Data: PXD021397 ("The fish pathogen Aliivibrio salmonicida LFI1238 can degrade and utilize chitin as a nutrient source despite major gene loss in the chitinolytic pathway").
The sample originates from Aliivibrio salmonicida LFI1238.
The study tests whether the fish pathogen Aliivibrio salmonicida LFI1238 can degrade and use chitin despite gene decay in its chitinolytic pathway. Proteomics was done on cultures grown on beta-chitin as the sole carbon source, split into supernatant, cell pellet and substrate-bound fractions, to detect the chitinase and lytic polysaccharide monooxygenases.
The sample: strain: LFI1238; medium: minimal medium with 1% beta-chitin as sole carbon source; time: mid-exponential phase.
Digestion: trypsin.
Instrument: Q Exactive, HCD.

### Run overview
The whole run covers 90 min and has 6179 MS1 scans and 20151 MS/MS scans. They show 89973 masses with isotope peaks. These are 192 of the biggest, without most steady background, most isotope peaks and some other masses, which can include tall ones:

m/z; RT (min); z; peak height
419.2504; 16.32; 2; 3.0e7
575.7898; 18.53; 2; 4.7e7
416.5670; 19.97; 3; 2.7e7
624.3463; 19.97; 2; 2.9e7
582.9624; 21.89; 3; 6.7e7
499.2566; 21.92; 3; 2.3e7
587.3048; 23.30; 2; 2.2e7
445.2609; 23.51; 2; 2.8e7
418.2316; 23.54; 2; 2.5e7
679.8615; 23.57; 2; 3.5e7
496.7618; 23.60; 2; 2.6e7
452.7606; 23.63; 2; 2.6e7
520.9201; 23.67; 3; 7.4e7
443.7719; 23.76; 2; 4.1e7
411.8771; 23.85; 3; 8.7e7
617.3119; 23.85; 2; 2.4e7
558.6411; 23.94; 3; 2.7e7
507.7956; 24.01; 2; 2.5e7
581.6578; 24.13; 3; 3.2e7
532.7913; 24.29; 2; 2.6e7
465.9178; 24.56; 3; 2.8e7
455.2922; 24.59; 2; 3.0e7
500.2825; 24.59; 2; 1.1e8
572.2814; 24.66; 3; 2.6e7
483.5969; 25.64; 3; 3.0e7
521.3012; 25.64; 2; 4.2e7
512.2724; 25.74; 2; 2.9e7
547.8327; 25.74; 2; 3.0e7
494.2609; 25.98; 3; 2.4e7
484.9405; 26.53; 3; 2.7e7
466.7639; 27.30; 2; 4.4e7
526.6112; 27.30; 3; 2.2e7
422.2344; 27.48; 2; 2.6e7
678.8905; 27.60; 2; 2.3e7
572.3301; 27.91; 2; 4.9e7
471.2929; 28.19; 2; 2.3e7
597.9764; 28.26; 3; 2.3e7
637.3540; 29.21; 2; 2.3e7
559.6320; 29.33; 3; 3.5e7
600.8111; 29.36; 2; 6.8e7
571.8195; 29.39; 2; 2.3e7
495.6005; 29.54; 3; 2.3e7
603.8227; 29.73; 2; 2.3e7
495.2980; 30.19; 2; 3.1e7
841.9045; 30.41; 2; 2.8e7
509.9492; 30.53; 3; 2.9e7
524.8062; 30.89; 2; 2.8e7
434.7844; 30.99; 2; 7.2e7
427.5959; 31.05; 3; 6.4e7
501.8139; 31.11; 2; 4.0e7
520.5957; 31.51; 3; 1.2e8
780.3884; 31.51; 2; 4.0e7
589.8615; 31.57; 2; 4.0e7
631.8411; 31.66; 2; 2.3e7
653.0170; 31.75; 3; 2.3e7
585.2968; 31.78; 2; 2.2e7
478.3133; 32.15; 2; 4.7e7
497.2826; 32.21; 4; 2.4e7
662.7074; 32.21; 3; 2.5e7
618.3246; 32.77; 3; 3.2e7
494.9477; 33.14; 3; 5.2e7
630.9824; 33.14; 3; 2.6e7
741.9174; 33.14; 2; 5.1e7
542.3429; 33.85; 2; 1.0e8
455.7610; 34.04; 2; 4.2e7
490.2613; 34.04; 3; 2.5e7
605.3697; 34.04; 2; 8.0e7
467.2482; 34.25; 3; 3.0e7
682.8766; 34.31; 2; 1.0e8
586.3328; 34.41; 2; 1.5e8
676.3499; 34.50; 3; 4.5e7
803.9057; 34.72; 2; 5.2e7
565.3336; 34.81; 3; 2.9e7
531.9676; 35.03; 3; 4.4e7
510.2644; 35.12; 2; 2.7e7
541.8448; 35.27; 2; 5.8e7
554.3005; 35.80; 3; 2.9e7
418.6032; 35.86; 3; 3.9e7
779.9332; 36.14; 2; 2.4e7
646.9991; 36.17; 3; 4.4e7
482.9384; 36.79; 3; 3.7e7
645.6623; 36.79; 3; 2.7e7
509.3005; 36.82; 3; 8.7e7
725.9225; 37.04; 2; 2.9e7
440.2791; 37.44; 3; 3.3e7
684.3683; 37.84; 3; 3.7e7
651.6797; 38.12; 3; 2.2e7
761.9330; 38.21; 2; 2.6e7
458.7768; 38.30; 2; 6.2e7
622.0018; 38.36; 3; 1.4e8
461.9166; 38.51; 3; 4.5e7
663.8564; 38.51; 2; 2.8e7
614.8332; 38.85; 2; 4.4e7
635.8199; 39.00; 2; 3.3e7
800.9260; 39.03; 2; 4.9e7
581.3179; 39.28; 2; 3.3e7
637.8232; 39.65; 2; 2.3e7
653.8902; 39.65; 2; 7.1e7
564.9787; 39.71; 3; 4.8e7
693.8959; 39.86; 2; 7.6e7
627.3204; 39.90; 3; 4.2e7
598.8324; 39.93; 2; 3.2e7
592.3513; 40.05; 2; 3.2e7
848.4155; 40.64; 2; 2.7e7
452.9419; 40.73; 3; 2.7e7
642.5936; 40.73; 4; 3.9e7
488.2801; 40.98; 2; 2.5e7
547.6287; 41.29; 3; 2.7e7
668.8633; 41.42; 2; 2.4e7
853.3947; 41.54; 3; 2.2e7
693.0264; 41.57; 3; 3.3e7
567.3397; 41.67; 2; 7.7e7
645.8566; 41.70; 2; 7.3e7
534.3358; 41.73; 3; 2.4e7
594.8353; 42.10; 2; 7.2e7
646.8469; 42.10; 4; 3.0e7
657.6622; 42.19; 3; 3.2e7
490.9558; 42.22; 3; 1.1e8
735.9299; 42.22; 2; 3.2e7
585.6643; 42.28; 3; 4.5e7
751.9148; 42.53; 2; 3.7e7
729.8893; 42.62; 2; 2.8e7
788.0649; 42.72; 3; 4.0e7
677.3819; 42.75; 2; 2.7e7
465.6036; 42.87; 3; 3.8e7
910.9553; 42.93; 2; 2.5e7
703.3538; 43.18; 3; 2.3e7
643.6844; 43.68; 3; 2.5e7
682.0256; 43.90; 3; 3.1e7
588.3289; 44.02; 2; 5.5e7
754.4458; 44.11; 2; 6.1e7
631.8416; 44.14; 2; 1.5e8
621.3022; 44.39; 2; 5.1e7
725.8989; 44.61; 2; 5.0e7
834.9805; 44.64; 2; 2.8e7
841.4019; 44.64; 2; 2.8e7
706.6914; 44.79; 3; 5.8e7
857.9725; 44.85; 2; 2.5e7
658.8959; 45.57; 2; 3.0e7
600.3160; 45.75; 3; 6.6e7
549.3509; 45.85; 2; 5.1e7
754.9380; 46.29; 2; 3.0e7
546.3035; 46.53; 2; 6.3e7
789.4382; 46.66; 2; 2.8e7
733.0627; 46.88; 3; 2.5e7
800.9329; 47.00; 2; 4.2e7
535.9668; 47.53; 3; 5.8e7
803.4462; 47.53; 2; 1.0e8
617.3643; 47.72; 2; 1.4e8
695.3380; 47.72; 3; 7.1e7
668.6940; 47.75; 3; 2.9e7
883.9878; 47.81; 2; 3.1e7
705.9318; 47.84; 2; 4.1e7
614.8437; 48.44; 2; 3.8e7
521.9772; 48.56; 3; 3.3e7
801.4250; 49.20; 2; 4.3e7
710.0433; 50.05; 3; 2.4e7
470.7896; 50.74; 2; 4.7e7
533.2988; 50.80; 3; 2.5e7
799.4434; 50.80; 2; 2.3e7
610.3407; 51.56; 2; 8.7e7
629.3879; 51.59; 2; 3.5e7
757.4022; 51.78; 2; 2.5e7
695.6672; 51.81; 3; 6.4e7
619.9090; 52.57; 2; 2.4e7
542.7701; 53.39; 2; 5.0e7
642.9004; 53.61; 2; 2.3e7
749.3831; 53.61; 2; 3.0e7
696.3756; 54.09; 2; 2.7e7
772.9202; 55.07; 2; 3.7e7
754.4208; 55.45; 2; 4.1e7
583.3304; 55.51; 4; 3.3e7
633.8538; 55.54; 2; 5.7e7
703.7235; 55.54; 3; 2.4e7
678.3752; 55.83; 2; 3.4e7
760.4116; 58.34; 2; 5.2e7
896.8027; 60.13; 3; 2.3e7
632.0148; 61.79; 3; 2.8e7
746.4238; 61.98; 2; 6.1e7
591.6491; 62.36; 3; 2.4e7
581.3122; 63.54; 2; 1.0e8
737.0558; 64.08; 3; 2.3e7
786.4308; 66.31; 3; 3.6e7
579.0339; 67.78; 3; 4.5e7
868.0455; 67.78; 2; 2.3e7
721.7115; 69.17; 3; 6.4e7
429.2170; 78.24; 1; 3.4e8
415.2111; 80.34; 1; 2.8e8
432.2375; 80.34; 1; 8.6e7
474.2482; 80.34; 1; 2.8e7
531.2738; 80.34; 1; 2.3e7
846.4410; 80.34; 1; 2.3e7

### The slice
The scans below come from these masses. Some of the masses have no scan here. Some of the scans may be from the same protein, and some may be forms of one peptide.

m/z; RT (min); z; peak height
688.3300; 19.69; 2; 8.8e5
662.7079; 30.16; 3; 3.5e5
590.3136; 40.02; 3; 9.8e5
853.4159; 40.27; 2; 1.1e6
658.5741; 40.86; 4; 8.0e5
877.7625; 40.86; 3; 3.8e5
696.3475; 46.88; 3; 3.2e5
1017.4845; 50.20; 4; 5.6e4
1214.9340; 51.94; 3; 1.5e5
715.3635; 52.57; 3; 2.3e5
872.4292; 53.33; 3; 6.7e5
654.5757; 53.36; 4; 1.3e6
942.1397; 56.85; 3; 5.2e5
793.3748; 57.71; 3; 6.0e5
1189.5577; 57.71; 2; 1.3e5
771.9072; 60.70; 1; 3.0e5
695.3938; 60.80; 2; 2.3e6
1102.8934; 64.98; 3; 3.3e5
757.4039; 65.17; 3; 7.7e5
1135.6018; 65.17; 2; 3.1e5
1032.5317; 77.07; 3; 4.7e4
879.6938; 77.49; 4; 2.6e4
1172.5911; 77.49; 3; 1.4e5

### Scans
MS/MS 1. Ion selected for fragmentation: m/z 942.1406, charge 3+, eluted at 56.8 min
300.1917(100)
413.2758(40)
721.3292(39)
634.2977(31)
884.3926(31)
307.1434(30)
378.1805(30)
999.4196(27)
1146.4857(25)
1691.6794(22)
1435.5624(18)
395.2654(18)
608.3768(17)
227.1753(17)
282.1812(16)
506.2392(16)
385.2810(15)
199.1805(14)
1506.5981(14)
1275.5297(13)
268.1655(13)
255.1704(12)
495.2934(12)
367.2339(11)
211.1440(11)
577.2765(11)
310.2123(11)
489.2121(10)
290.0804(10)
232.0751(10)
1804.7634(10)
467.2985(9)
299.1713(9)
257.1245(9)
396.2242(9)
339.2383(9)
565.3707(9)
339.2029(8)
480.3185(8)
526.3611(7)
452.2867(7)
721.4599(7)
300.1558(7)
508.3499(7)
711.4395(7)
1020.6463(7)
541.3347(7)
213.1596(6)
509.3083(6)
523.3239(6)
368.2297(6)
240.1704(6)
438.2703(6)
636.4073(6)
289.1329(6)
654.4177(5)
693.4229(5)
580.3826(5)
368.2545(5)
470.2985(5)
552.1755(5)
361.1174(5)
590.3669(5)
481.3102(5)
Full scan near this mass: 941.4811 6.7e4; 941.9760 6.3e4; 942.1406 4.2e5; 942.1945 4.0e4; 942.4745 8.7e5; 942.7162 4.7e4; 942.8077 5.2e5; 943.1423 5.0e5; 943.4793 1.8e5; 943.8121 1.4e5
Rank 1: SVLILGAGPIVIGQAC[+57.0215]EFDYSGAQAC[+57.0215]K (confident, 99%)
Protein: Carbamoyl phosphate synthase large chain (carB, B6END0)
Labelled peaks: 199.1805 -> int LI-CO, 211.1440 -> int PI, 213.1596 -> int VL, 227.1753 -> int LI, 232.0751 -> int AC[+57.0215], 257.1245 -> int GQA, 268.1655 -> int GPI, 282.1812 -> b3-H2O, 289.1329 -> y2-H2O, 290.0804 -> int C[+57.0215]E, 299.1713 -> int IGQ, 300.1917 -> b3, 307.1434 -> y2, 310.2123 -> int PIV, 339.2029 -> int AGPI, 361.1174 -> int AC[+57.0215]E, 367.2339 -> int GPIV, 378.1805 -> y3, 385.2810 -> a4, 395.2654 -> b4-H2O, 413.2758 -> b4, 480.3185 -> int PIVIG, 489.2121 -> y4-NH3, 506.2392 -> y4, 508.3499 -> b5-H2O, 526.3611 -> b5, 552.1755 -> int C[+57.0215]EFD, 565.3707 -> b6-H2O, 577.2765 -> y5, 608.3768 -> int PIVIGQ, 634.2977 -> y6, 636.4073 -> b7-H2O, 654.4177 -> b7, 693.4229 -> b8-H2O, 711.4395 -> b8, 721.3292 -> y7, 884.3926 -> y8, 999.4196 -> y9, 1020.6463 -> b11, 1146.4857 -> y10, 1275.5297 -> y11, 1435.5624 -> y12, 1506.5981 -> y13, 1691.6794 -> y15, 1804.7634 -> y16

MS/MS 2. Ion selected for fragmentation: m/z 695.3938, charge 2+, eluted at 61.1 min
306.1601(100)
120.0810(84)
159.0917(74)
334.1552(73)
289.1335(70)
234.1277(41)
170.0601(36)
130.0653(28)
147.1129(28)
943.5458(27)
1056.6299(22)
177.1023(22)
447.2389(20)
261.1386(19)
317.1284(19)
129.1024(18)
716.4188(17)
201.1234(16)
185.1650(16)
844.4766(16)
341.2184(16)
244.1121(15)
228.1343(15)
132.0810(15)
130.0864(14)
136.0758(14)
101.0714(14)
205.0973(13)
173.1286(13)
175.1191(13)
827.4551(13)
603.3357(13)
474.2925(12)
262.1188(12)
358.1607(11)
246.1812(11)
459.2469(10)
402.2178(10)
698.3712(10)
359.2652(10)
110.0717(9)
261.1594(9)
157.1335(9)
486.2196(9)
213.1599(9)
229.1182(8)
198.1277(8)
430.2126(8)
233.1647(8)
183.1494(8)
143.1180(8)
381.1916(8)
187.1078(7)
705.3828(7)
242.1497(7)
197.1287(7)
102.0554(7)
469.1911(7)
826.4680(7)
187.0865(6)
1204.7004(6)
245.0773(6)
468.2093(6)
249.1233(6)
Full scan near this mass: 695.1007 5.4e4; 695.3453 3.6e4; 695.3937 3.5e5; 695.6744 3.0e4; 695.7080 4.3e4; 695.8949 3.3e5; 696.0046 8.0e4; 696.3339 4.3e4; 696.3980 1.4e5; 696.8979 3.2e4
Rank 1: WFLVQIEDLVK (confident, 99%)
Protein: Carbamoyl phosphate synthase large chain (carB, B6END0)
Labelled peaks: 101.0714 -> imm Q, 102.0554 -> imm E, 120.0810 -> imm F, 129.1024 -> y1-H2O, 130.0864 -> y1-NH3, 147.1129 -> y1, 159.0917 -> imm W, 185.1650 -> int LV-CO, 201.1234 -> int DL-CO, 213.1599 -> int LV, 228.1343 -> int VQ, 229.1182 -> int DL, 233.1647 -> int FL-CO, 242.1497 -> int QI, 245.0773 -> int ED, 246.1812 -> y2, 261.1594 -> int FL, 306.1601 -> a2, 334.1552 -> b2, 341.2184 -> int LVQ, 358.1607 -> int IED, 359.2652 -> y3, 447.2389 -> b3, 474.2925 -> y4, 486.2196 -> int QIED, 603.3357 -> y5, 716.4188 -> y6, 826.4680 -> y7-H2O, 827.4551 -> y7-NH3, 844.4766 -> y7, 943.5458 -> y8, 1056.6299 -> y9

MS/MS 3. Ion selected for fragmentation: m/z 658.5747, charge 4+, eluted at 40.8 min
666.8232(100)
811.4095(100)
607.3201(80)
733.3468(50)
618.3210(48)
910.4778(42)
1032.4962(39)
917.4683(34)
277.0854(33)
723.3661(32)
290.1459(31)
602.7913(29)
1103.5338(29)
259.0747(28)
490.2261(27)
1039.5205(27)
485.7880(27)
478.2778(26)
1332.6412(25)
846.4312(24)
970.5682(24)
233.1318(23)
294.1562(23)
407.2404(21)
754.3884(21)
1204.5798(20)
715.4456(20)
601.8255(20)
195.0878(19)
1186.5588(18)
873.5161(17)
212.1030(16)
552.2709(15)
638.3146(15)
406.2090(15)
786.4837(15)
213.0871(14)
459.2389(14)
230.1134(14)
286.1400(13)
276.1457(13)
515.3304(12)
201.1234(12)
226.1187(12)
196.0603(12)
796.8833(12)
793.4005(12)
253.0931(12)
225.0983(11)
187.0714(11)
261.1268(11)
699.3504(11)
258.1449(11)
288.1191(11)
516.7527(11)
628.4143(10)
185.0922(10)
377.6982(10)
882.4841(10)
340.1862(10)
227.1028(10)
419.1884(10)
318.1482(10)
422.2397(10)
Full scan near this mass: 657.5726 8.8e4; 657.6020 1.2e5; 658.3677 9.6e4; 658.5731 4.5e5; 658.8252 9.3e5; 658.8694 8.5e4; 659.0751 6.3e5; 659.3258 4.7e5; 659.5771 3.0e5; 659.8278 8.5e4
Rank 1: HGVLAEFGVEM[+15.9949]IGATADAIDKAEDR (confident, 99%)
Protein: Carbamoyl phosphate synthase large chain (carB, B6END0)
Labelled peaks: 187.0714 -> int AD, 195.0878 -> b2, 212.1030 -> int GAT-H2O, 230.1134 -> int GAT, 233.1318 -> int M[+15.9949]I-CO, 259.0747 -> int EM[+15.9949]-H2O, 261.1268 -> int M[+15.9949]I, 276.1457 -> b3-H2O, 277.0854 -> int EM[+15.9949], 286.1400 -> int GVE, 288.1191 -> int TAD, 290.1459 -> y2, 294.1562 -> b3, 318.1482 -> int M[+15.9949]IG, 377.6982 -> b7 2+, 406.2090 -> b8 2+, 407.2404 -> b4, 419.1884 -> y3, 459.2389 -> y8 2+, 478.2778 -> b5, 490.2261 -> y4, 516.7527 -> y9 2+, 552.2709 -> y10 2+, 602.7913 -> y11 2+, 607.3201 -> b6, 618.3210 -> y5, 638.3146 -> y12 2+, 666.8232 -> y13 2+, 723.3661 -> y14 2+, 733.3468 -> y6, 754.3884 -> b7, 793.4005 -> b8-H2O, 796.8833 -> y15 2+, 811.4095 -> b8, 846.4312 -> y7, 882.4841 -> a9, 910.4778 -> b9, 917.4683 -> y8, 1032.4962 -> y9, 1039.5205 -> b10, 1103.5338 -> y10, 1186.5588 -> b11, 1204.5798 -> y11, 1332.6412 -> y13

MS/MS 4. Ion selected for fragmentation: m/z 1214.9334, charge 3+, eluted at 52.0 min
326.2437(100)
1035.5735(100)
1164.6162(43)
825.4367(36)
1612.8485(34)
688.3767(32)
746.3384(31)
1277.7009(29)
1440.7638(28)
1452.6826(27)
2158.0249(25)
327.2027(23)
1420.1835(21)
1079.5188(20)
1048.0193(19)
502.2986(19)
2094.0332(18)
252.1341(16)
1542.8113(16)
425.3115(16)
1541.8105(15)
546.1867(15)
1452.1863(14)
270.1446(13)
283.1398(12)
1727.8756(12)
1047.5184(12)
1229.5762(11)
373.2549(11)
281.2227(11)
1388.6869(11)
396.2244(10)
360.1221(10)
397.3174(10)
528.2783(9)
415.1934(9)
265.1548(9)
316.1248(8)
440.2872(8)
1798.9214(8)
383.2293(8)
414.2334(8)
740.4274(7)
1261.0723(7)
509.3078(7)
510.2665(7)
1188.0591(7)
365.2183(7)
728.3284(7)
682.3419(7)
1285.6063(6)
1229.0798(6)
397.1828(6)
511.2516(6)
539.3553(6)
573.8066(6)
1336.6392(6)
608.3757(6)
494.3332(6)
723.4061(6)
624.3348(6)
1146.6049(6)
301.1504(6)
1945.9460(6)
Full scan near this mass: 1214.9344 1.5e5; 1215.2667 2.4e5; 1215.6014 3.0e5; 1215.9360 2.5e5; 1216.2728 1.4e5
Rank 1: VILVNSNPATIM[+15.9949]TDPDM[+15.9949]ADATYIEPIHWEVVR (confident, 99%)
Protein: Carbamoyl phosphate synthase large chain (carB, B6END0)
Labelled peaks: 252.1341 -> int PAT-H2O, 270.1446 -> int PAT, 283.1398 -> int NPA, 301.1504 -> int VNS, 316.1248 -> int NSN, 326.2437 -> b3, 327.2027 -> int LVN, 360.1221 -> int PDM[+15.9949], 373.2549 -> y3, 383.2293 -> int PATI, 397.3174 -> a4, 414.2334 -> int LVNS, 415.1934 -> int VNSN, 425.3115 -> b4, 440.2872 -> int ILVN, 502.2986 -> y4, 539.3553 -> b5, 546.1867 -> int PDM[+15.9949]AD, 573.8066 -> y9-H2O 2+, 608.3757 -> b6-H2O, 688.3767 -> y5, 723.4061 -> b7-NH3, 740.4274 -> b7, 825.4367 -> y6, 1035.5735 -> y8, 1047.5184 -> y18-CH4SO 2+, 1048.0193 -> y18-CH4SO 2+ M+1, 1079.5188 -> y18 2+, 1146.6049 -> y9-H2O, 1164.6162 -> y9, 1229.0798 -> y21-CH4SO 2+, 1229.5762 -> y21-CH4SO 2+ M+1, 1261.0723 -> y21 2+, 1277.7009 -> y10, 1420.1835 -> y25-CH4SO 2+, 1440.7638 -> y11, 1452.1863 -> y25 2+, 1452.6826 -> y25 2+ M+1, 1541.8105 -> y12, 1542.8113 -> y12 M+1, 1612.8485 -> y13, 1727.8756 -> y14, 1798.9214 -> y15, 1945.9460 -> y16, 2094.0332 -> y18-CH4SO, 2158.0249 -> y18

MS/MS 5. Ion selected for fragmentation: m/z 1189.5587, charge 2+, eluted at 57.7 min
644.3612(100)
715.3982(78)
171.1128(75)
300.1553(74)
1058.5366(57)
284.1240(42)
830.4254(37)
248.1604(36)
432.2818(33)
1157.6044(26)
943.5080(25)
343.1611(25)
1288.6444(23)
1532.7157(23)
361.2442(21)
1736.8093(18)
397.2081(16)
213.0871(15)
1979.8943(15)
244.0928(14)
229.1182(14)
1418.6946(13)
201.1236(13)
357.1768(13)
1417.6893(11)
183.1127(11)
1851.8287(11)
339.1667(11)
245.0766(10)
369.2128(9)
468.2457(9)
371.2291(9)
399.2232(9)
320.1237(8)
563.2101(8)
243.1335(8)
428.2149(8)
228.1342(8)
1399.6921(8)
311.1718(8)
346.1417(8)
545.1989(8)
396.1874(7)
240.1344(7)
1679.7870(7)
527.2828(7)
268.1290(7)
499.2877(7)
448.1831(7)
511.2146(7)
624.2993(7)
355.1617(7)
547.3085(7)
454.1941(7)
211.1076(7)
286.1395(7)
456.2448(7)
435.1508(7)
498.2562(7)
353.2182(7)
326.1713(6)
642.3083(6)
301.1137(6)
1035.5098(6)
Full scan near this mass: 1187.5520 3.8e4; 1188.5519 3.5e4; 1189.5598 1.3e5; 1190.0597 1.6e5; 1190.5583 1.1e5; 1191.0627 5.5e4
Rank 1: GLEVGADGFDEMVDLDAPDALTK (confident, 99%)
Protein: Carbamoyl phosphate synthase large chain (carB, B6END0)
Labelled peaks: 171.1128 -> b2, 201.1236 -> int EV-CO, 211.1076 -> int EV-H2O, 213.0871 -> int PD, 228.1342 -> int VGA, 229.1182 -> int EV, 243.1335 -> int LE, 244.0928 -> int GAD, 245.0766 -> int DE, 248.1604 -> y2, 268.1290 -> int EVG-H2O, 284.1240 -> int DAP, 286.1395 -> int EVG, 300.1553 -> b3, 301.1137 -> int GADG, 320.1237 -> int DGF, 343.1611 -> int VGAD, 346.1417 -> int MVD, 355.1617 -> int APDA, 357.1768 -> int EVGA, 361.2442 -> y3, 371.2291 -> a4, 397.2081 -> int LDAP, 399.2232 -> b4, 432.2818 -> y4, 435.1508 -> int DGFD, 456.2448 -> b5, 498.2562 -> int PDALT, 499.2877 -> a6, 527.2828 -> b6, 547.3085 -> y5, 624.2993 -> b7-H2O, 642.3083 -> b7, 644.3612 -> y6, 715.3982 -> y7, 830.4254 -> y8, 943.5080 -> y9, 1058.5366 -> y10, 1157.6044 -> y11, 1288.6444 -> y12, 1417.6893 -> y13, 1418.6946 -> y13 M+1, 1532.7157 -> y14, 1679.7870 -> y15, 1736.8093 -> y16, 1851.8287 -> y17, 1979.8943 -> y19

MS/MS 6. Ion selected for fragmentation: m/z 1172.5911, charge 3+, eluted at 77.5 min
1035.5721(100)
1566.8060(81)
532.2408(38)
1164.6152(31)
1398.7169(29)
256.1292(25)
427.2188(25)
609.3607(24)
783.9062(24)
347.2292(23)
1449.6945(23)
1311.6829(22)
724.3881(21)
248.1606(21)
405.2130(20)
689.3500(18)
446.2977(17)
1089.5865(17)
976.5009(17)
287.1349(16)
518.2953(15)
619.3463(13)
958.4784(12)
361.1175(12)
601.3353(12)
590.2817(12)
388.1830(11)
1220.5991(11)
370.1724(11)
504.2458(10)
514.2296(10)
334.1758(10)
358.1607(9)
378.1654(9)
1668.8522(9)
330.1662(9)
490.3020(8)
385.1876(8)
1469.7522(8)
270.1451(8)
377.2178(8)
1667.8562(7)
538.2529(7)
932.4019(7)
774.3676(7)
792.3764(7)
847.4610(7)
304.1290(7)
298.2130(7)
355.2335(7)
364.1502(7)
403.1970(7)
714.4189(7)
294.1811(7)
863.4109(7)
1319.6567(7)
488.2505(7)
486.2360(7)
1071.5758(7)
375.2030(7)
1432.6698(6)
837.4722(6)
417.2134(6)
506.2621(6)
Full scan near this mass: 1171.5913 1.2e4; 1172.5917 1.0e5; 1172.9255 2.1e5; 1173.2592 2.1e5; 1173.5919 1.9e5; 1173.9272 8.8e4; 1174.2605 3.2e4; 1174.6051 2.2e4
Rank 1: LAIGYTLDELMNDITGGATPASFEPTIDYVVTK (confident, 99%)
Protein: Carbamoyl phosphate synthase large chain (carB, B6END0)
Labelled peaks: 248.1606 -> y2, 256.1292 -> int PAS, 270.1451 -> int ATP, 287.1349 -> int TGGA, 298.2130 -> b3, 330.1662 -> int TLD, 334.1758 -> int IGY, 347.2292 -> y3, 355.2335 -> b4, 358.1607 -> int LDE, 361.1175 -> int MND, 364.1502 -> int SFE, 378.1654 -> int DYV, 403.1970 -> int PASF, 405.2130 -> int AIGY, 427.2188 -> int PTID, 446.2977 -> y4, 490.3020 -> a5, 518.2953 -> b5, 532.2408 -> int PASFE, 590.2817 -> int PTIDY, 601.3353 -> b6-H2O, 609.3607 -> y5, 619.3463 -> b6, 689.3500 -> int PTIDYV, 714.4189 -> b7-H2O, 724.3881 -> y6, 783.9062 -> y14 2+, 837.4722 -> y7, 847.4610 -> b8, 976.5009 -> b9, 1035.5721 -> y9, 1071.5758 -> b10-H2O, 1089.5865 -> b10, 1164.6152 -> y10, 1311.6829 -> y11, 1398.7169 -> y12, 1432.6698 -> b13-NH3, 1449.6945 -> b13, 1469.7522 -> y13, 1566.8060 -> y14, 1667.8562 -> y15, 1668.8522 -> y15 M+1

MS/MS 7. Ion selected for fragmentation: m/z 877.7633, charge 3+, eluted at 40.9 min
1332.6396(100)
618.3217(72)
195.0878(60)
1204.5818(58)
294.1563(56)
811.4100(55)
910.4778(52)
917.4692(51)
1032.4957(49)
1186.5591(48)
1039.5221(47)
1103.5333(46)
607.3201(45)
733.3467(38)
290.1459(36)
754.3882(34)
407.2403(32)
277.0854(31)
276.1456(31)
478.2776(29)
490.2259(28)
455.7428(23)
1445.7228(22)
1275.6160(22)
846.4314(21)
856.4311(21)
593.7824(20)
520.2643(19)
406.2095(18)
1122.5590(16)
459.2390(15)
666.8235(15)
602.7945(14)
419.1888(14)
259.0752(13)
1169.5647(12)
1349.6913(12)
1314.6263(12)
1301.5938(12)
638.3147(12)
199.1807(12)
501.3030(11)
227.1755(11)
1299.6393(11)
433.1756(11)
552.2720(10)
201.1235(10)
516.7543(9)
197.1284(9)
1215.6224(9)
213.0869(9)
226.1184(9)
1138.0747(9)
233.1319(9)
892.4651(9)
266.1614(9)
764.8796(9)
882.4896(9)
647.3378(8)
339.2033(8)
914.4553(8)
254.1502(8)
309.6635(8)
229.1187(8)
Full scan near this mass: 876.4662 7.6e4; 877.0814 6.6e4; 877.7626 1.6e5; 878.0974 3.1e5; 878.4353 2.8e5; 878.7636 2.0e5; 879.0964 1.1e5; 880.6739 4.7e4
The same neutral mass as scan 3, in a different charge state and at about the same time. The peaks in common include scan 3's y9 2+, y10, y10 2+, y11, y11 2+, y12 2+, y13 and y13 2+.
Rank 1: HGVLAEFGVEM[+15.9949]IGATADAIDKAEDR (confident, 99%)
Protein: Carbamoyl phosphate synthase large chain (carB, B6END0)
Labelled peaks: 195.0878 -> b2, 201.1235 -> int VE-CO, 229.1187 -> int VE, 259.0752 -> int EM[+15.9949]-H2O, 266.1614 -> a3, 276.1456 -> b3-H2O, 277.0854 -> int EM[+15.9949], 290.1459 -> y2, 294.1563 -> b3, 309.6635 -> y5 2+, 406.2095 -> b8 2+, 407.2403 -> b4, 419.1888 -> y3, 433.1756 -> int GVEM[+15.9949], 455.7428 -> b9 2+, 459.2390 -> y8 2+, 478.2776 -> b5, 490.2259 -> y4, 516.7543 -> y9 2+, 520.2643 -> b10 2+, 552.2720 -> y10 2+, 593.7824 -> b11 2+, 602.7945 -> y11 2+, 607.3201 -> b6, 618.3217 -> y5, 638.3147 -> y12 2+, 666.8235 -> y13 2+, 733.3467 -> y6, 754.3882 -> b7, 764.8796 -> b15 2+, 811.4100 -> b8, 846.4314 -> y7, 856.4311 -> prec-CH4SO 3+, 882.4896 -> a9, 892.4651 -> b9-H2O, 910.4778 -> b9, 917.4692 -> y8, 1032.4957 -> y9, 1039.5221 -> b10, 1103.5333 -> y10, 1122.5590 -> b11-CH4SO, 1169.5647 -> y22 2+, 1186.5591 -> b11, 1204.5818 -> y11, 1275.6160 -> y12, 1299.6393 -> b12, 1314.6263 -> y13-H2O, 1332.6396 -> y13, 1445.7228 -> y14

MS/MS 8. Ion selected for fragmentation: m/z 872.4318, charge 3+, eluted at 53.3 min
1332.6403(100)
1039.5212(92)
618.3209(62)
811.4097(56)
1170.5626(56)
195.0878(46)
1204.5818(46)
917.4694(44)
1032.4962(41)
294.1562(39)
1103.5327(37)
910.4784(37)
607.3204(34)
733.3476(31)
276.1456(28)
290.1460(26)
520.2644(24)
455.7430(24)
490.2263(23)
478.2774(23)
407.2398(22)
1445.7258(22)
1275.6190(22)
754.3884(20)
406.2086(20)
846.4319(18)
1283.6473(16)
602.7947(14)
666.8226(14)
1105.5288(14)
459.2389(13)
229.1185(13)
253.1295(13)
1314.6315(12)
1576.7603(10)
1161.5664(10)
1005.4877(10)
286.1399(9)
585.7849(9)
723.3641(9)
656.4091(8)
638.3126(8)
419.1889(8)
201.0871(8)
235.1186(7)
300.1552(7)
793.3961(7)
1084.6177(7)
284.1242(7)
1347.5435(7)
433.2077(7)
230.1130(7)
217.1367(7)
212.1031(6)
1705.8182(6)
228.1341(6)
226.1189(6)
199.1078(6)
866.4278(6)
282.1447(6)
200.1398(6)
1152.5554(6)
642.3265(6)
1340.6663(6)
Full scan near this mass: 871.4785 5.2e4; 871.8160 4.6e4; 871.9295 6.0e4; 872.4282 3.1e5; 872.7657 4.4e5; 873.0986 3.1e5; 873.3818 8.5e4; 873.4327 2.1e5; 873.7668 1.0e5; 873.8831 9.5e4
Compared with scan 7, the neutral mass is about 15.99 Da lighter. Shared peaks include that scan's y10, y11, y11 2+, y12, y12 2+, y13, y13 2+ and y14. Shifted by that mass, divided by the ion's charge: scan 7's b11 to 1170.5626, b11 2+ to 585.7849, b12 to 1283.6473, y22 2+ to 1161.5664.
Rank 1: HGVLAEFGVEMIGATADAIDKAEDR (confident, 99%)
Protein: Carbamoyl phosphate synthase large chain (carB, B6END0)
Labelled peaks: 195.0878 -> b2, 200.1398 -> int KA, 201.0871 -> int AE, 212.1031 -> int GAT-H2O, 229.1185 -> int VE, 230.1130 -> int GAT, 276.1456 -> b3-H2O, 286.1399 -> int GVE, 290.1460 -> y2, 294.1562 -> b3, 300.1552 -> int DAI, 406.2086 -> b8 2+, 407.2398 -> b4, 419.1889 -> y3, 433.2077 -> int EFGV, 455.7430 -> b9 2+, 459.2389 -> y8 2+, 478.2774 -> b5, 490.2263 -> y4, 520.2644 -> b10 2+, 585.7849 -> b11 2+, 602.7947 -> y11 2+, 607.3204 -> b6, 618.3209 -> y5, 638.3126 -> y12 2+, 642.3265 -> b12 2+, 666.8226 -> y13 2+, 723.3641 -> y14 2+, 733.3476 -> y6, 754.3884 -> b7, 793.3961 -> b8-H2O, 811.4097 -> b8, 846.4319 -> y7, 866.4278 -> prec-H2O 3+, 910.4784 -> b9, 917.4694 -> y8, 1032.4962 -> y9, 1039.5212 -> b10, 1103.5327 -> y10, 1152.5554 -> b11-H2O, 1161.5664 -> y22 2+, 1170.5626 -> b11, 1204.5818 -> y11, 1275.6190 -> y12, 1283.6473 -> b12, 1314.6315 -> y13-H2O, 1332.6403 -> y13, 1340.6663 -> b13, 1445.7258 -> y14, 1576.7603 -> y15, 1705.8182 -> y16

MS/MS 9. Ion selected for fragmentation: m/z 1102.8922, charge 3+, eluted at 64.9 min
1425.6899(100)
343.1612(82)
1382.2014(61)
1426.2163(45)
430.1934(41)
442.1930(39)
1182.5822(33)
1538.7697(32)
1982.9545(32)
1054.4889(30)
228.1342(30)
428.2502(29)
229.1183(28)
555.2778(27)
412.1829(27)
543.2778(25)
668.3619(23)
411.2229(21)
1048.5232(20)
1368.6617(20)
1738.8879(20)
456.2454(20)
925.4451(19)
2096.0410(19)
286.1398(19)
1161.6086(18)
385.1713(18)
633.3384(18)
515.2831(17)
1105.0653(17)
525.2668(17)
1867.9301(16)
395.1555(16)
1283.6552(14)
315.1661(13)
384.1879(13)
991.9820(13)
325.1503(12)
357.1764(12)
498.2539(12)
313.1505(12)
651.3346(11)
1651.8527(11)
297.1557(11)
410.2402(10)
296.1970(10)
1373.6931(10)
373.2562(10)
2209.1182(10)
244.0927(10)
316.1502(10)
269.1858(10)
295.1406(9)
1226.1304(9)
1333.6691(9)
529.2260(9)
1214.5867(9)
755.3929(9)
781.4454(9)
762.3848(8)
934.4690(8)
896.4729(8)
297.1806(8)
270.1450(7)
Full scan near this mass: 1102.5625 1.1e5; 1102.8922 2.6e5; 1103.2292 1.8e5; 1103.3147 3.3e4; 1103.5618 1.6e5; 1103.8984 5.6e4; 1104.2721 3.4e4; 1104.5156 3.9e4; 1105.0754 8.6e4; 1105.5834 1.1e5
Rank 1: GGLDLSPTNELLIDESLIGWKEYEMEVVR picked at isotope +1 (fairly confident, 95%)
Protein: Carbamoyl phosphate synthase large chain (carB, B6END0)
Labelled peaks: 228.1342 -> b3, 229.1183 -> int LD, 244.0927 -> int NE, 286.1398 -> int GLD, 295.1406 -> int PTN-H2O, 313.1505 -> int PTN, 315.1661 -> a4, 316.1502 -> int DLS, 325.1503 -> b4-H2O, 343.1612 -> b4, 357.1764 -> int NEL, 373.2562 -> y3, 428.2502 -> a5, 442.1930 -> int PTNE, 456.2454 -> b5, 515.2831 -> a6, 525.2668 -> b6-H2O, 543.2778 -> b6, 555.2778 -> int PTNEL, 633.3384 -> y5, 668.3619 -> int PTNELL, 762.3848 -> y6, 925.4451 -> y7, 934.4690 -> y15 2+, 991.9820 -> y16 2+, 1048.5232 -> y17 2+, 1054.4889 -> y8, 1105.0653 -> y18 2+, 1161.6086 -> y19 2+, 1182.5822 -> y9, 1226.1304 -> y20 2+, 1333.6691 -> y22 2+, 1368.6617 -> y10, 1373.6931 -> y23-NH3 2+, 1382.2014 -> y23 2+, 1425.6899 -> y11, 1538.7697 -> y12, 1651.8527 -> y13, 1738.8879 -> y14, 1867.9301 -> y15, 1982.9545 -> y16, 2096.0410 -> y17, 2209.1182 -> y18

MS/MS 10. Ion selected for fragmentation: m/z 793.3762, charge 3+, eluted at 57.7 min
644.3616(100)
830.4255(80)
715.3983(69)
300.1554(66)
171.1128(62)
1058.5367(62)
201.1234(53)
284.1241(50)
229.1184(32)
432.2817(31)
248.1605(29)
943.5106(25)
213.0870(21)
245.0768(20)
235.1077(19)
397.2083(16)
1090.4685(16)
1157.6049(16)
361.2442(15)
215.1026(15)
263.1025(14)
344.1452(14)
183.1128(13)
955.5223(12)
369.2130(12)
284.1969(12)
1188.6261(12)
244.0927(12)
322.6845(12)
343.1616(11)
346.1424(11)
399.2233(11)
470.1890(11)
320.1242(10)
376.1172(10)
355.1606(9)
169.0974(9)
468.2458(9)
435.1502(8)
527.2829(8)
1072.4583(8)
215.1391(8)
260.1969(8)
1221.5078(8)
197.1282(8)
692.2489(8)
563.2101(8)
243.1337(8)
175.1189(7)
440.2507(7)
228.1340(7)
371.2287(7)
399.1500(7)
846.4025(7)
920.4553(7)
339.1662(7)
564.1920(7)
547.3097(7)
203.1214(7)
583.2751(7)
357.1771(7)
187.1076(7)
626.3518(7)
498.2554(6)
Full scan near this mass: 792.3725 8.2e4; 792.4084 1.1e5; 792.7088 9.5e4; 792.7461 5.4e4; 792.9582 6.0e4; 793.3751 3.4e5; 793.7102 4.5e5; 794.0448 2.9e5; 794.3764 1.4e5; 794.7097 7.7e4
The same neutral mass as scan 5, in a different charge state and at about the same time. The peaks in common include scan 5's y4, y5, y6, y7, y8, y9, y10 and y11.
Rank 1: GLEVGADGFDEMVDLDAPDALTK (confident, 99%)
Protein: Carbamoyl phosphate synthase large chain (carB, B6END0)
Labelled peaks: 169.0974 -> int AP, 171.1128 -> b2, 187.1076 -> int VD-CO, 197.1282 -> int LT-H2O, 201.1234 -> int EV-CO, 213.0870 -> int PD, 215.1026 -> int VD, 215.1391 -> int LT, 228.1340 -> int VGA, 229.1184 -> int EV, 235.1077 -> int FD-CO, 243.1337 -> int LE, 244.0927 -> int GAD, 245.0768 -> int DE, 248.1605 -> y2, 263.1025 -> int FD, 284.1241 -> int DAP, 300.1554 -> b3, 320.1242 -> int DGF, 322.6845 -> y6 2+, 343.1616 -> int VGAD, 344.1452 -> int DLD, 346.1424 -> int MVD, 355.1606 -> int APDA, 357.1771 -> int EVGA, 361.2442 -> y3, 371.2287 -> a4, 376.1172 -> int DEM, 397.2083 -> int LDAP, 399.1500 -> int DAPD, 399.2233 -> b4, 432.2817 -> y4, 435.1502 -> int DGFD, 498.2554 -> int PDALT, 527.2829 -> b6, 547.3097 -> y5, 626.3518 -> y6-H2O, 644.3616 -> y6, 715.3983 -> y7, 830.4255 -> y8, 846.4025 -> b9, 943.5106 -> y9, 1058.5367 -> y10, 1072.4583 -> b11-H2O, 1090.4685 -> b11, 1157.6049 -> y11, 1221.5078 -> b12

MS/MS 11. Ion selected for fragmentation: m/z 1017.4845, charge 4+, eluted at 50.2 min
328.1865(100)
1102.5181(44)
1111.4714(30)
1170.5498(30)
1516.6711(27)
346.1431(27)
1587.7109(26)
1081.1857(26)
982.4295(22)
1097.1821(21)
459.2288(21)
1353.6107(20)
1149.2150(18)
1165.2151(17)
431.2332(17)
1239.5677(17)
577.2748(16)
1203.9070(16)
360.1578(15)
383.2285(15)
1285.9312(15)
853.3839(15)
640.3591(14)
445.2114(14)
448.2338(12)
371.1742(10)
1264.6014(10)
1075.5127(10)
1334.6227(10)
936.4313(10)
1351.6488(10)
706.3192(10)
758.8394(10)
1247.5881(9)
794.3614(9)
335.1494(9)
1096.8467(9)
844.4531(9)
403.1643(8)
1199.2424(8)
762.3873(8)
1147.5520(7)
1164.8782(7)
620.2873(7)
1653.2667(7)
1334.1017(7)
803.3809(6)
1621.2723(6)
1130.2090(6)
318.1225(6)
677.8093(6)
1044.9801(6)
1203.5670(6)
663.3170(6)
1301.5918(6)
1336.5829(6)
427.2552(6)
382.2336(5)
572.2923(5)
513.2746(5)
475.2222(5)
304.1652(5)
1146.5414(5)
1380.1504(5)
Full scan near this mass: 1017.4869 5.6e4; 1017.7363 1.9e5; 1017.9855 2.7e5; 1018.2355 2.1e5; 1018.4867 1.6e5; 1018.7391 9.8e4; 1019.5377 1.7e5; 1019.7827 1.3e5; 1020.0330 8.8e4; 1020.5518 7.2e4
Rank 1: VLDMVGFPC[+57.0215]IIRPSFTM[+15.9949]GGTGGGIAYNKEEFEEIC[+57.0215]R (fairly confident, 90%)
Protein: Carbamoyl phosphate synthase large chain (carB, B6END0)
Labelled peaks: 304.1652 -> int VGF, 318.1225 -> y2-NH3, 328.1865 -> b3, 335.1494 -> y2, 346.1431 -> int DMV, 360.1578 -> int LDM, 371.1742 -> int PC[+57.0215]I, 403.1643 -> int EIC[+57.0215], 431.2332 -> a4, 448.2338 -> y3, 459.2288 -> b4, 577.2748 -> y4, 620.2873 -> y9 2+, 640.3591 -> int PC[+57.0215]IIR, 706.3192 -> y5, 758.8394 -> y11 2+, 762.3873 -> b7, 794.3614 -> y12 2+, 853.3839 -> y6, 936.4313 -> y16 2+, 982.4295 -> y7, 1102.5181 -> y29 3+, 1111.4714 -> y8, 1170.5498 -> y31 3+, 1203.5670 -> y32 3+, 1203.9070 -> y32 3+ M+1, 1239.5677 -> y9, 1336.5829 -> y10-NH3, 1353.6107 -> y10, 1516.6711 -> y11, 1587.7109 -> y12, 1621.2723 -> y29-CH4SO 2+, 1653.2667 -> y29 2+

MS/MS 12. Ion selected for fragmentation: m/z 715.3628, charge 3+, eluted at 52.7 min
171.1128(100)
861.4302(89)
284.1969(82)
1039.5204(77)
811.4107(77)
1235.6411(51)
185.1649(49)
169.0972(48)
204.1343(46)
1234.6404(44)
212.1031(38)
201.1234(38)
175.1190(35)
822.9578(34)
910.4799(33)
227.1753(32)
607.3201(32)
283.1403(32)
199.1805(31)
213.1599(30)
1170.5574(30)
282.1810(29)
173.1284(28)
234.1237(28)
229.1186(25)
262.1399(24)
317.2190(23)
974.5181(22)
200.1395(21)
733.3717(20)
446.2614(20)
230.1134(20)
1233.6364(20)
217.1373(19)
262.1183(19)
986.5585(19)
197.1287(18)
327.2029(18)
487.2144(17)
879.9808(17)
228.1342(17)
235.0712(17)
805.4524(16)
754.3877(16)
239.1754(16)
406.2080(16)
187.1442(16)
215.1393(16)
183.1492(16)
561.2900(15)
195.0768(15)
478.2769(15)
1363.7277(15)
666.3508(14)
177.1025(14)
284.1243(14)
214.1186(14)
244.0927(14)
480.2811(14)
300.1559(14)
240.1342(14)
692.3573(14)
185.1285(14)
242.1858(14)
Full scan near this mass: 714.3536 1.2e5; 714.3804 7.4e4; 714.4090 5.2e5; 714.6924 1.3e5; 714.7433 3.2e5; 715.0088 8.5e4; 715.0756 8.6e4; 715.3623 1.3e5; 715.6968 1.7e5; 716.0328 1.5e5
Compared with scan 8, the neutral mass is about 471.21 Da lighter. The peaks in common include scan 8's b5, b6, b7, b8, b8 2+, b9, b10 and b11. Moved by the same mass: scan 8's y6 to 262.1399 (y2 here), y8 to 446.2614 (y4 here), y9 to 561.2900 (y5 here), y11 to 733.3717 (y7 here), y13 to 861.4302 (y9 here).
Rank 1: HGVLAEFGVEMIGATADAIDK (confident, 99%)
Protein: Carbamoyl phosphate synthase large chain (carB, B6END0)
Labelled peaks: 212.1031 -> int GAT-H2O, 230.1134 -> int GAT, 262.1399 -> y2, 284.1969 -> int VLA, 300.1559 -> int DAI, 406.2080 -> b8 2+, 446.2614 -> y4, 478.2769 -> b5, 561.2900 -> y5, 607.3201 -> b6, 733.3717 -> y7, 754.3877 -> b7, 811.4107 -> b8, 861.4302 -> y9, 910.4799 -> b9, 974.5181 -> y10, 1039.5204 -> b10, 1170.5574 -> b11

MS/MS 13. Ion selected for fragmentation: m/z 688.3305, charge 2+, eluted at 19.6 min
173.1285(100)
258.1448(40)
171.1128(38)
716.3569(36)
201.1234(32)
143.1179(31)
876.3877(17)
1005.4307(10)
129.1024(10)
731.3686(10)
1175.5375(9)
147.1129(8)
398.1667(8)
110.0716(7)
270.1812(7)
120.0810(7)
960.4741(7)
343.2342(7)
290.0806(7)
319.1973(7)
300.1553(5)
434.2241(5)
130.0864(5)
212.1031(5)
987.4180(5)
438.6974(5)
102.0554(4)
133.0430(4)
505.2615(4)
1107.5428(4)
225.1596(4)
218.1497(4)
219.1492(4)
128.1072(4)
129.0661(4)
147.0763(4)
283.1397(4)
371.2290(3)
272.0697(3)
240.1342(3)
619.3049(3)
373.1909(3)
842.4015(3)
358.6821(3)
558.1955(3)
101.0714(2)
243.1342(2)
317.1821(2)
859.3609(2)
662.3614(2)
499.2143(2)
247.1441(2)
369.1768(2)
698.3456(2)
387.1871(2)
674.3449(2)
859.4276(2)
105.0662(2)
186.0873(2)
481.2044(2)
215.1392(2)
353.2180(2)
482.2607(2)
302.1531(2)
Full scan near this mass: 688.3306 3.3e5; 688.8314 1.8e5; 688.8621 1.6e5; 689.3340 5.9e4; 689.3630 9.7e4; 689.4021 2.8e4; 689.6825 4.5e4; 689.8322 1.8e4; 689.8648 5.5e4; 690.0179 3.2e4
Rank 1: SIGLEC[+57.0215]PNADTAK (confident, 99%)
Protein: Carbamoyl phosphate synthase large chain (carB, B6END0)
Labelled peaks: 102.0554 -> imm E, 129.1024 -> y1-H2O, 130.0864 -> y1-NH3, 133.0430 -> imm C(cam), 147.1129 -> y1, 173.1285 -> a2, 186.0873 -> int NA, 201.1234 -> b2, 212.1031 -> int PN, 215.1392 -> int LE-CO, 218.1497 -> y2, 240.1342 -> b3-H2O, 243.1342 -> int LE, 258.1448 -> b3, 272.0697 -> int EC[+57.0215]-H2O, 283.1397 -> int PNA, 290.0806 -> int EC[+57.0215], 300.1553 -> int GLE, 319.1973 -> y3, 343.2342 -> a4, 353.2180 -> b4-H2O, 358.6821 -> y7 2+, 371.2290 -> b4, 398.1667 -> int PNAD, 434.2241 -> y4, 438.6974 -> y8 2+, 482.2607 -> b5-H2O, 499.2143 -> int PNADT, 505.2615 -> y5, 619.3049 -> y6, 698.3456 -> y7-H2O, 716.3569 -> y7, 859.3609 -> y8-NH3, 876.3877 -> y8, 987.4180 -> y9-H2O, 1005.4307 -> y9, 1175.5375 -> y11
Probably mixed in: VAVFTQGANAEAAK (2+, m/z 688.86): 171.1128 -> b2, 270.1812 -> b3, 674.3449 -> y7, 731.3686 -> y8, 859.4276 -> y9, 960.4741 -> y10, 1107.5428 -> y11

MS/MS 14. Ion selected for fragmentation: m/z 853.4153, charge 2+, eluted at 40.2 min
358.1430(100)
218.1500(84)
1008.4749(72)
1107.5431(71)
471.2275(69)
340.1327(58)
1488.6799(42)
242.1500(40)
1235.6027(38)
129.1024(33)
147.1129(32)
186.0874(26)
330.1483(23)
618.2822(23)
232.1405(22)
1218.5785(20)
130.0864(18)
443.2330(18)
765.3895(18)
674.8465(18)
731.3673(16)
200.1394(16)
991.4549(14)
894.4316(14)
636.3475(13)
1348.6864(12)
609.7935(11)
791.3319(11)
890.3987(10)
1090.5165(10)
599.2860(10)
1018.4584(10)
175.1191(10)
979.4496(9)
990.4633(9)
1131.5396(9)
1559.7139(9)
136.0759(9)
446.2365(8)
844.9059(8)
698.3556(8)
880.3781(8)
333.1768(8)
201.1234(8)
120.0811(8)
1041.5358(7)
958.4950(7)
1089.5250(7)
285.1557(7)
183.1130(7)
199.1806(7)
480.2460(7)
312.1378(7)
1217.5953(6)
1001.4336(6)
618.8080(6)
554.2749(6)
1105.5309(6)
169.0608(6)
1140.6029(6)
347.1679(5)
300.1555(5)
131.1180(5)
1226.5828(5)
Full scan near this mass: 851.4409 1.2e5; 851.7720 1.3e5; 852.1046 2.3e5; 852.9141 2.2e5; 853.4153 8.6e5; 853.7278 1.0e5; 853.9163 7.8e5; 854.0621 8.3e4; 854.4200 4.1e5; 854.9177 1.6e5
Rank 1: ANVSEVM[+15.9949]NLIGDVDGR picked at isotope +1 (fairly confident, 90%)
Protein: Ribose-phosphate pyrophosphokinase (prs, B6EHH1)
Labelled peaks: 169.0608 -> b2-NH3, 175.1191 -> y1, 186.0874 -> b2, 232.1405 -> y2, 285.1557 -> b3, 347.1679 -> y3, 446.2365 -> y4, 618.2822 -> y6, 731.3673 -> y7, 958.4950 -> y9, 1041.5358 -> y10-CH4SO, 1105.5309 -> y10, 1140.6029 -> y11-CH4SO

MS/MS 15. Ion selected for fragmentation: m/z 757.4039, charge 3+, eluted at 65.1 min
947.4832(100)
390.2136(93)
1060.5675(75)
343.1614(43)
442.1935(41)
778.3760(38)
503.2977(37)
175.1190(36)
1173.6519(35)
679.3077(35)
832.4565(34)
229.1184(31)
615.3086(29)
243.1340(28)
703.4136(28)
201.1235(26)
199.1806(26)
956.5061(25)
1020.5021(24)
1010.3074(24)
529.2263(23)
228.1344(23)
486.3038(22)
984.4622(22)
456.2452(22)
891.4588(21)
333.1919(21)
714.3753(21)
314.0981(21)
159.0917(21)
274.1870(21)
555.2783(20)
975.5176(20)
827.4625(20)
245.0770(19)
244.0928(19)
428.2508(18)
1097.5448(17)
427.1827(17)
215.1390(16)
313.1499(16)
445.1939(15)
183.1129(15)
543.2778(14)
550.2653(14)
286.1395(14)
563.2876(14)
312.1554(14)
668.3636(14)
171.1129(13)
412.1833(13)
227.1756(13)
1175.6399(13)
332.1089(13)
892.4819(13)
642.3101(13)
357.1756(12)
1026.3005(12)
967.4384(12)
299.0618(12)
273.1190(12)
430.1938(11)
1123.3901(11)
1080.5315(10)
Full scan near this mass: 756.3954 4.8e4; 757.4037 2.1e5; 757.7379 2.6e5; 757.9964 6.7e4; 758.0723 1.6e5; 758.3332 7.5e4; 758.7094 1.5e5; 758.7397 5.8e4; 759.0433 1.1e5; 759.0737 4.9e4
Rank 1: GGLDLSPTNELLIDESLIGWK (confident, 99%)
Protein: Carbamoyl phosphate synthase large chain (carB, B6END0)
Labelled peaks: 159.0917 -> imm W, 228.1344 -> b3, 286.1395 -> int GLD, 313.1499 -> int PTN, 314.0981 -> int DES-H2O, 332.1089 -> int DES, 333.1919 -> y2, 343.1614 -> b4, 357.1756 -> int NEL, 390.2136 -> y3, 428.2508 -> a5, 442.1935 -> int PTNE, 445.1939 -> int IDES, 456.2452 -> b5, 503.2977 -> y4, 543.2778 -> b6, 555.2783 -> int PTNEL, 668.3636 -> int PTNELL, 703.4136 -> y6, 832.4565 -> y7, 947.4832 -> y8, 967.4384 -> b10-NH3, 984.4622 -> b10, 1060.5675 -> y9, 1097.5448 -> b11, 1173.6519 -> y10

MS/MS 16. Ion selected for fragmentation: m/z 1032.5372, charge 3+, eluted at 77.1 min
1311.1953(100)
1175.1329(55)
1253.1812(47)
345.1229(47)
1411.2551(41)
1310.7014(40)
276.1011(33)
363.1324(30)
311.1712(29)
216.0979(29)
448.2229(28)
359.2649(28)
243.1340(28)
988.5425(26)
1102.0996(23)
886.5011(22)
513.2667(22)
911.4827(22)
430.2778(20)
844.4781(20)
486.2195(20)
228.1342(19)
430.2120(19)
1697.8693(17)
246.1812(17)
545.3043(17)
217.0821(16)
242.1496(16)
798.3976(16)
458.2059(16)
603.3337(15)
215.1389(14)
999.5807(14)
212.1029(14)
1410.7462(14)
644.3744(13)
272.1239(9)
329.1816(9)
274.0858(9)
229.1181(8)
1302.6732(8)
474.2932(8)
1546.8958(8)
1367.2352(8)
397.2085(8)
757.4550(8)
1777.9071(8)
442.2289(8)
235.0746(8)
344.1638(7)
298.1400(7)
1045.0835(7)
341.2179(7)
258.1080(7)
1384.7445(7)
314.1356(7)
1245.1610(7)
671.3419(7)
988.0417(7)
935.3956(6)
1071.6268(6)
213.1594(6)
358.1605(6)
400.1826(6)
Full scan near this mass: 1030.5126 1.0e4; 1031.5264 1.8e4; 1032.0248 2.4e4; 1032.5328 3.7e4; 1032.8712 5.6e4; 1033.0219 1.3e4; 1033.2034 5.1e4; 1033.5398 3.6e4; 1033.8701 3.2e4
Against scan 2, the neutral mass is about 1705.82 Da heavier. Shared peaks include scan 2's y2, y3, y4, y5 and y7.
Rank 1: AGM[+15.9949]SIDGVFNLTNVDRWFLVQIEDLVK (fairly confident, 90%)
Protein: Carbamoyl phosphate synthase large chain (carB, B6END0)
Labelled peaks: 212.1029 -> b3-CH4SO, 246.1812 -> y2, 272.1239 -> int DGV, 276.1011 -> b3, 311.1712 -> int NLT-H2O, 329.1816 -> int NLT, 341.2179 -> int LVQ, 345.1229 -> b4-H2O, 358.1605 -> int IED, 359.2649 -> y3, 363.1324 -> b4, 458.2059 -> b5-H2O, 474.2932 -> y4, 486.2195 -> int QIED, 603.3337 -> y5, 844.4781 -> y7, 988.0417 -> y16 2+, 1175.1329 -> y19 2+, 1253.1812 -> y21 2+, 1310.7014 -> y22 2+, 1311.1953 -> y22 2+ M+1, 1367.2352 -> y23 2+, 1410.7462 -> y24 2+, 1411.2551 -> y24 2+ M+1

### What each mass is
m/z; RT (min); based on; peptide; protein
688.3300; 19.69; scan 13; SIGLEC[+57.0215]PNADTAK; carB
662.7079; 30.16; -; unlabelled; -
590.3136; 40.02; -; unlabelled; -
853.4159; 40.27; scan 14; ANVSEVM[+15.9949]NLIGDVDGR picked at isotope +1; prs
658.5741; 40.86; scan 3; HGVLAEFGVEM[+15.9949]IGATADAIDKAEDR; carB
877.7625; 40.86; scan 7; HGVLAEFGVEM[+15.9949]IGATADAIDKAEDR; carB
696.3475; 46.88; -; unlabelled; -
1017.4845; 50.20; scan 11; VLDMVGFPC[+57.0215]IIRPSFTM[+15.9949]GGTGGGIAYNKEEFEEIC[+57.0215]R; carB
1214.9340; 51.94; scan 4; VILVNSNPATIM[+15.9949]TDPDM[+15.9949]ADATYIEPIHWEVVR; carB
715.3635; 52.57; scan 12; HGVLAEFGVEMIGATADAIDK; carB
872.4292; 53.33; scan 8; HGVLAEFGVEMIGATADAIDKAEDR; carB
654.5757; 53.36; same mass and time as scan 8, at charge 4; HGVLAEFGVEMIGATADAIDKAEDR; carB
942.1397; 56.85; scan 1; SVLILGAGPIVIGQAC[+57.0215]EFDYSGAQAC[+57.0215]K; carB
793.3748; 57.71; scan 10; GLEVGADGFDEMVDLDAPDALTK; carB
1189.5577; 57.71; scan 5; GLEVGADGFDEMVDLDAPDALTK; carB
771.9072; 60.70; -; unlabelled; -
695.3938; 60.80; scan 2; WFLVQIEDLVK; carB
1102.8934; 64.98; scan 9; GGLDLSPTNELLIDESLIGWKEYEMEVVR picked at isotope +1; carB
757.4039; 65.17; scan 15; GGLDLSPTNELLIDESLIGWK; carB
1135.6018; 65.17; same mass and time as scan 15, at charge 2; GGLDLSPTNELLIDESLIGWK; carB
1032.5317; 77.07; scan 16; AGM[+15.9949]SIDGVFNLTNVDRWFLVQIEDLVK; carB
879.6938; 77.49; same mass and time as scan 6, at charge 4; LAIGYTLDELMNDITGGATPASFEPTIDYVVTK; carB
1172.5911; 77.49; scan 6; LAIGYTLDELMNDITGGATPASFEPTIDYVVTK; carB

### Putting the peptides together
- Scans 1, 2, 3, 4, 5, 6, 7, 8, 9, 10, 11, 12, 13, 15 and 16: 12 peptides of Carbamoyl phosphate synthase large chain (carB, B6END0). These scans cover residues 9-35, 44-75, 105-129, 138-150, 158-222, 326-358, 401-423 and 445-471 of its 1076 residues.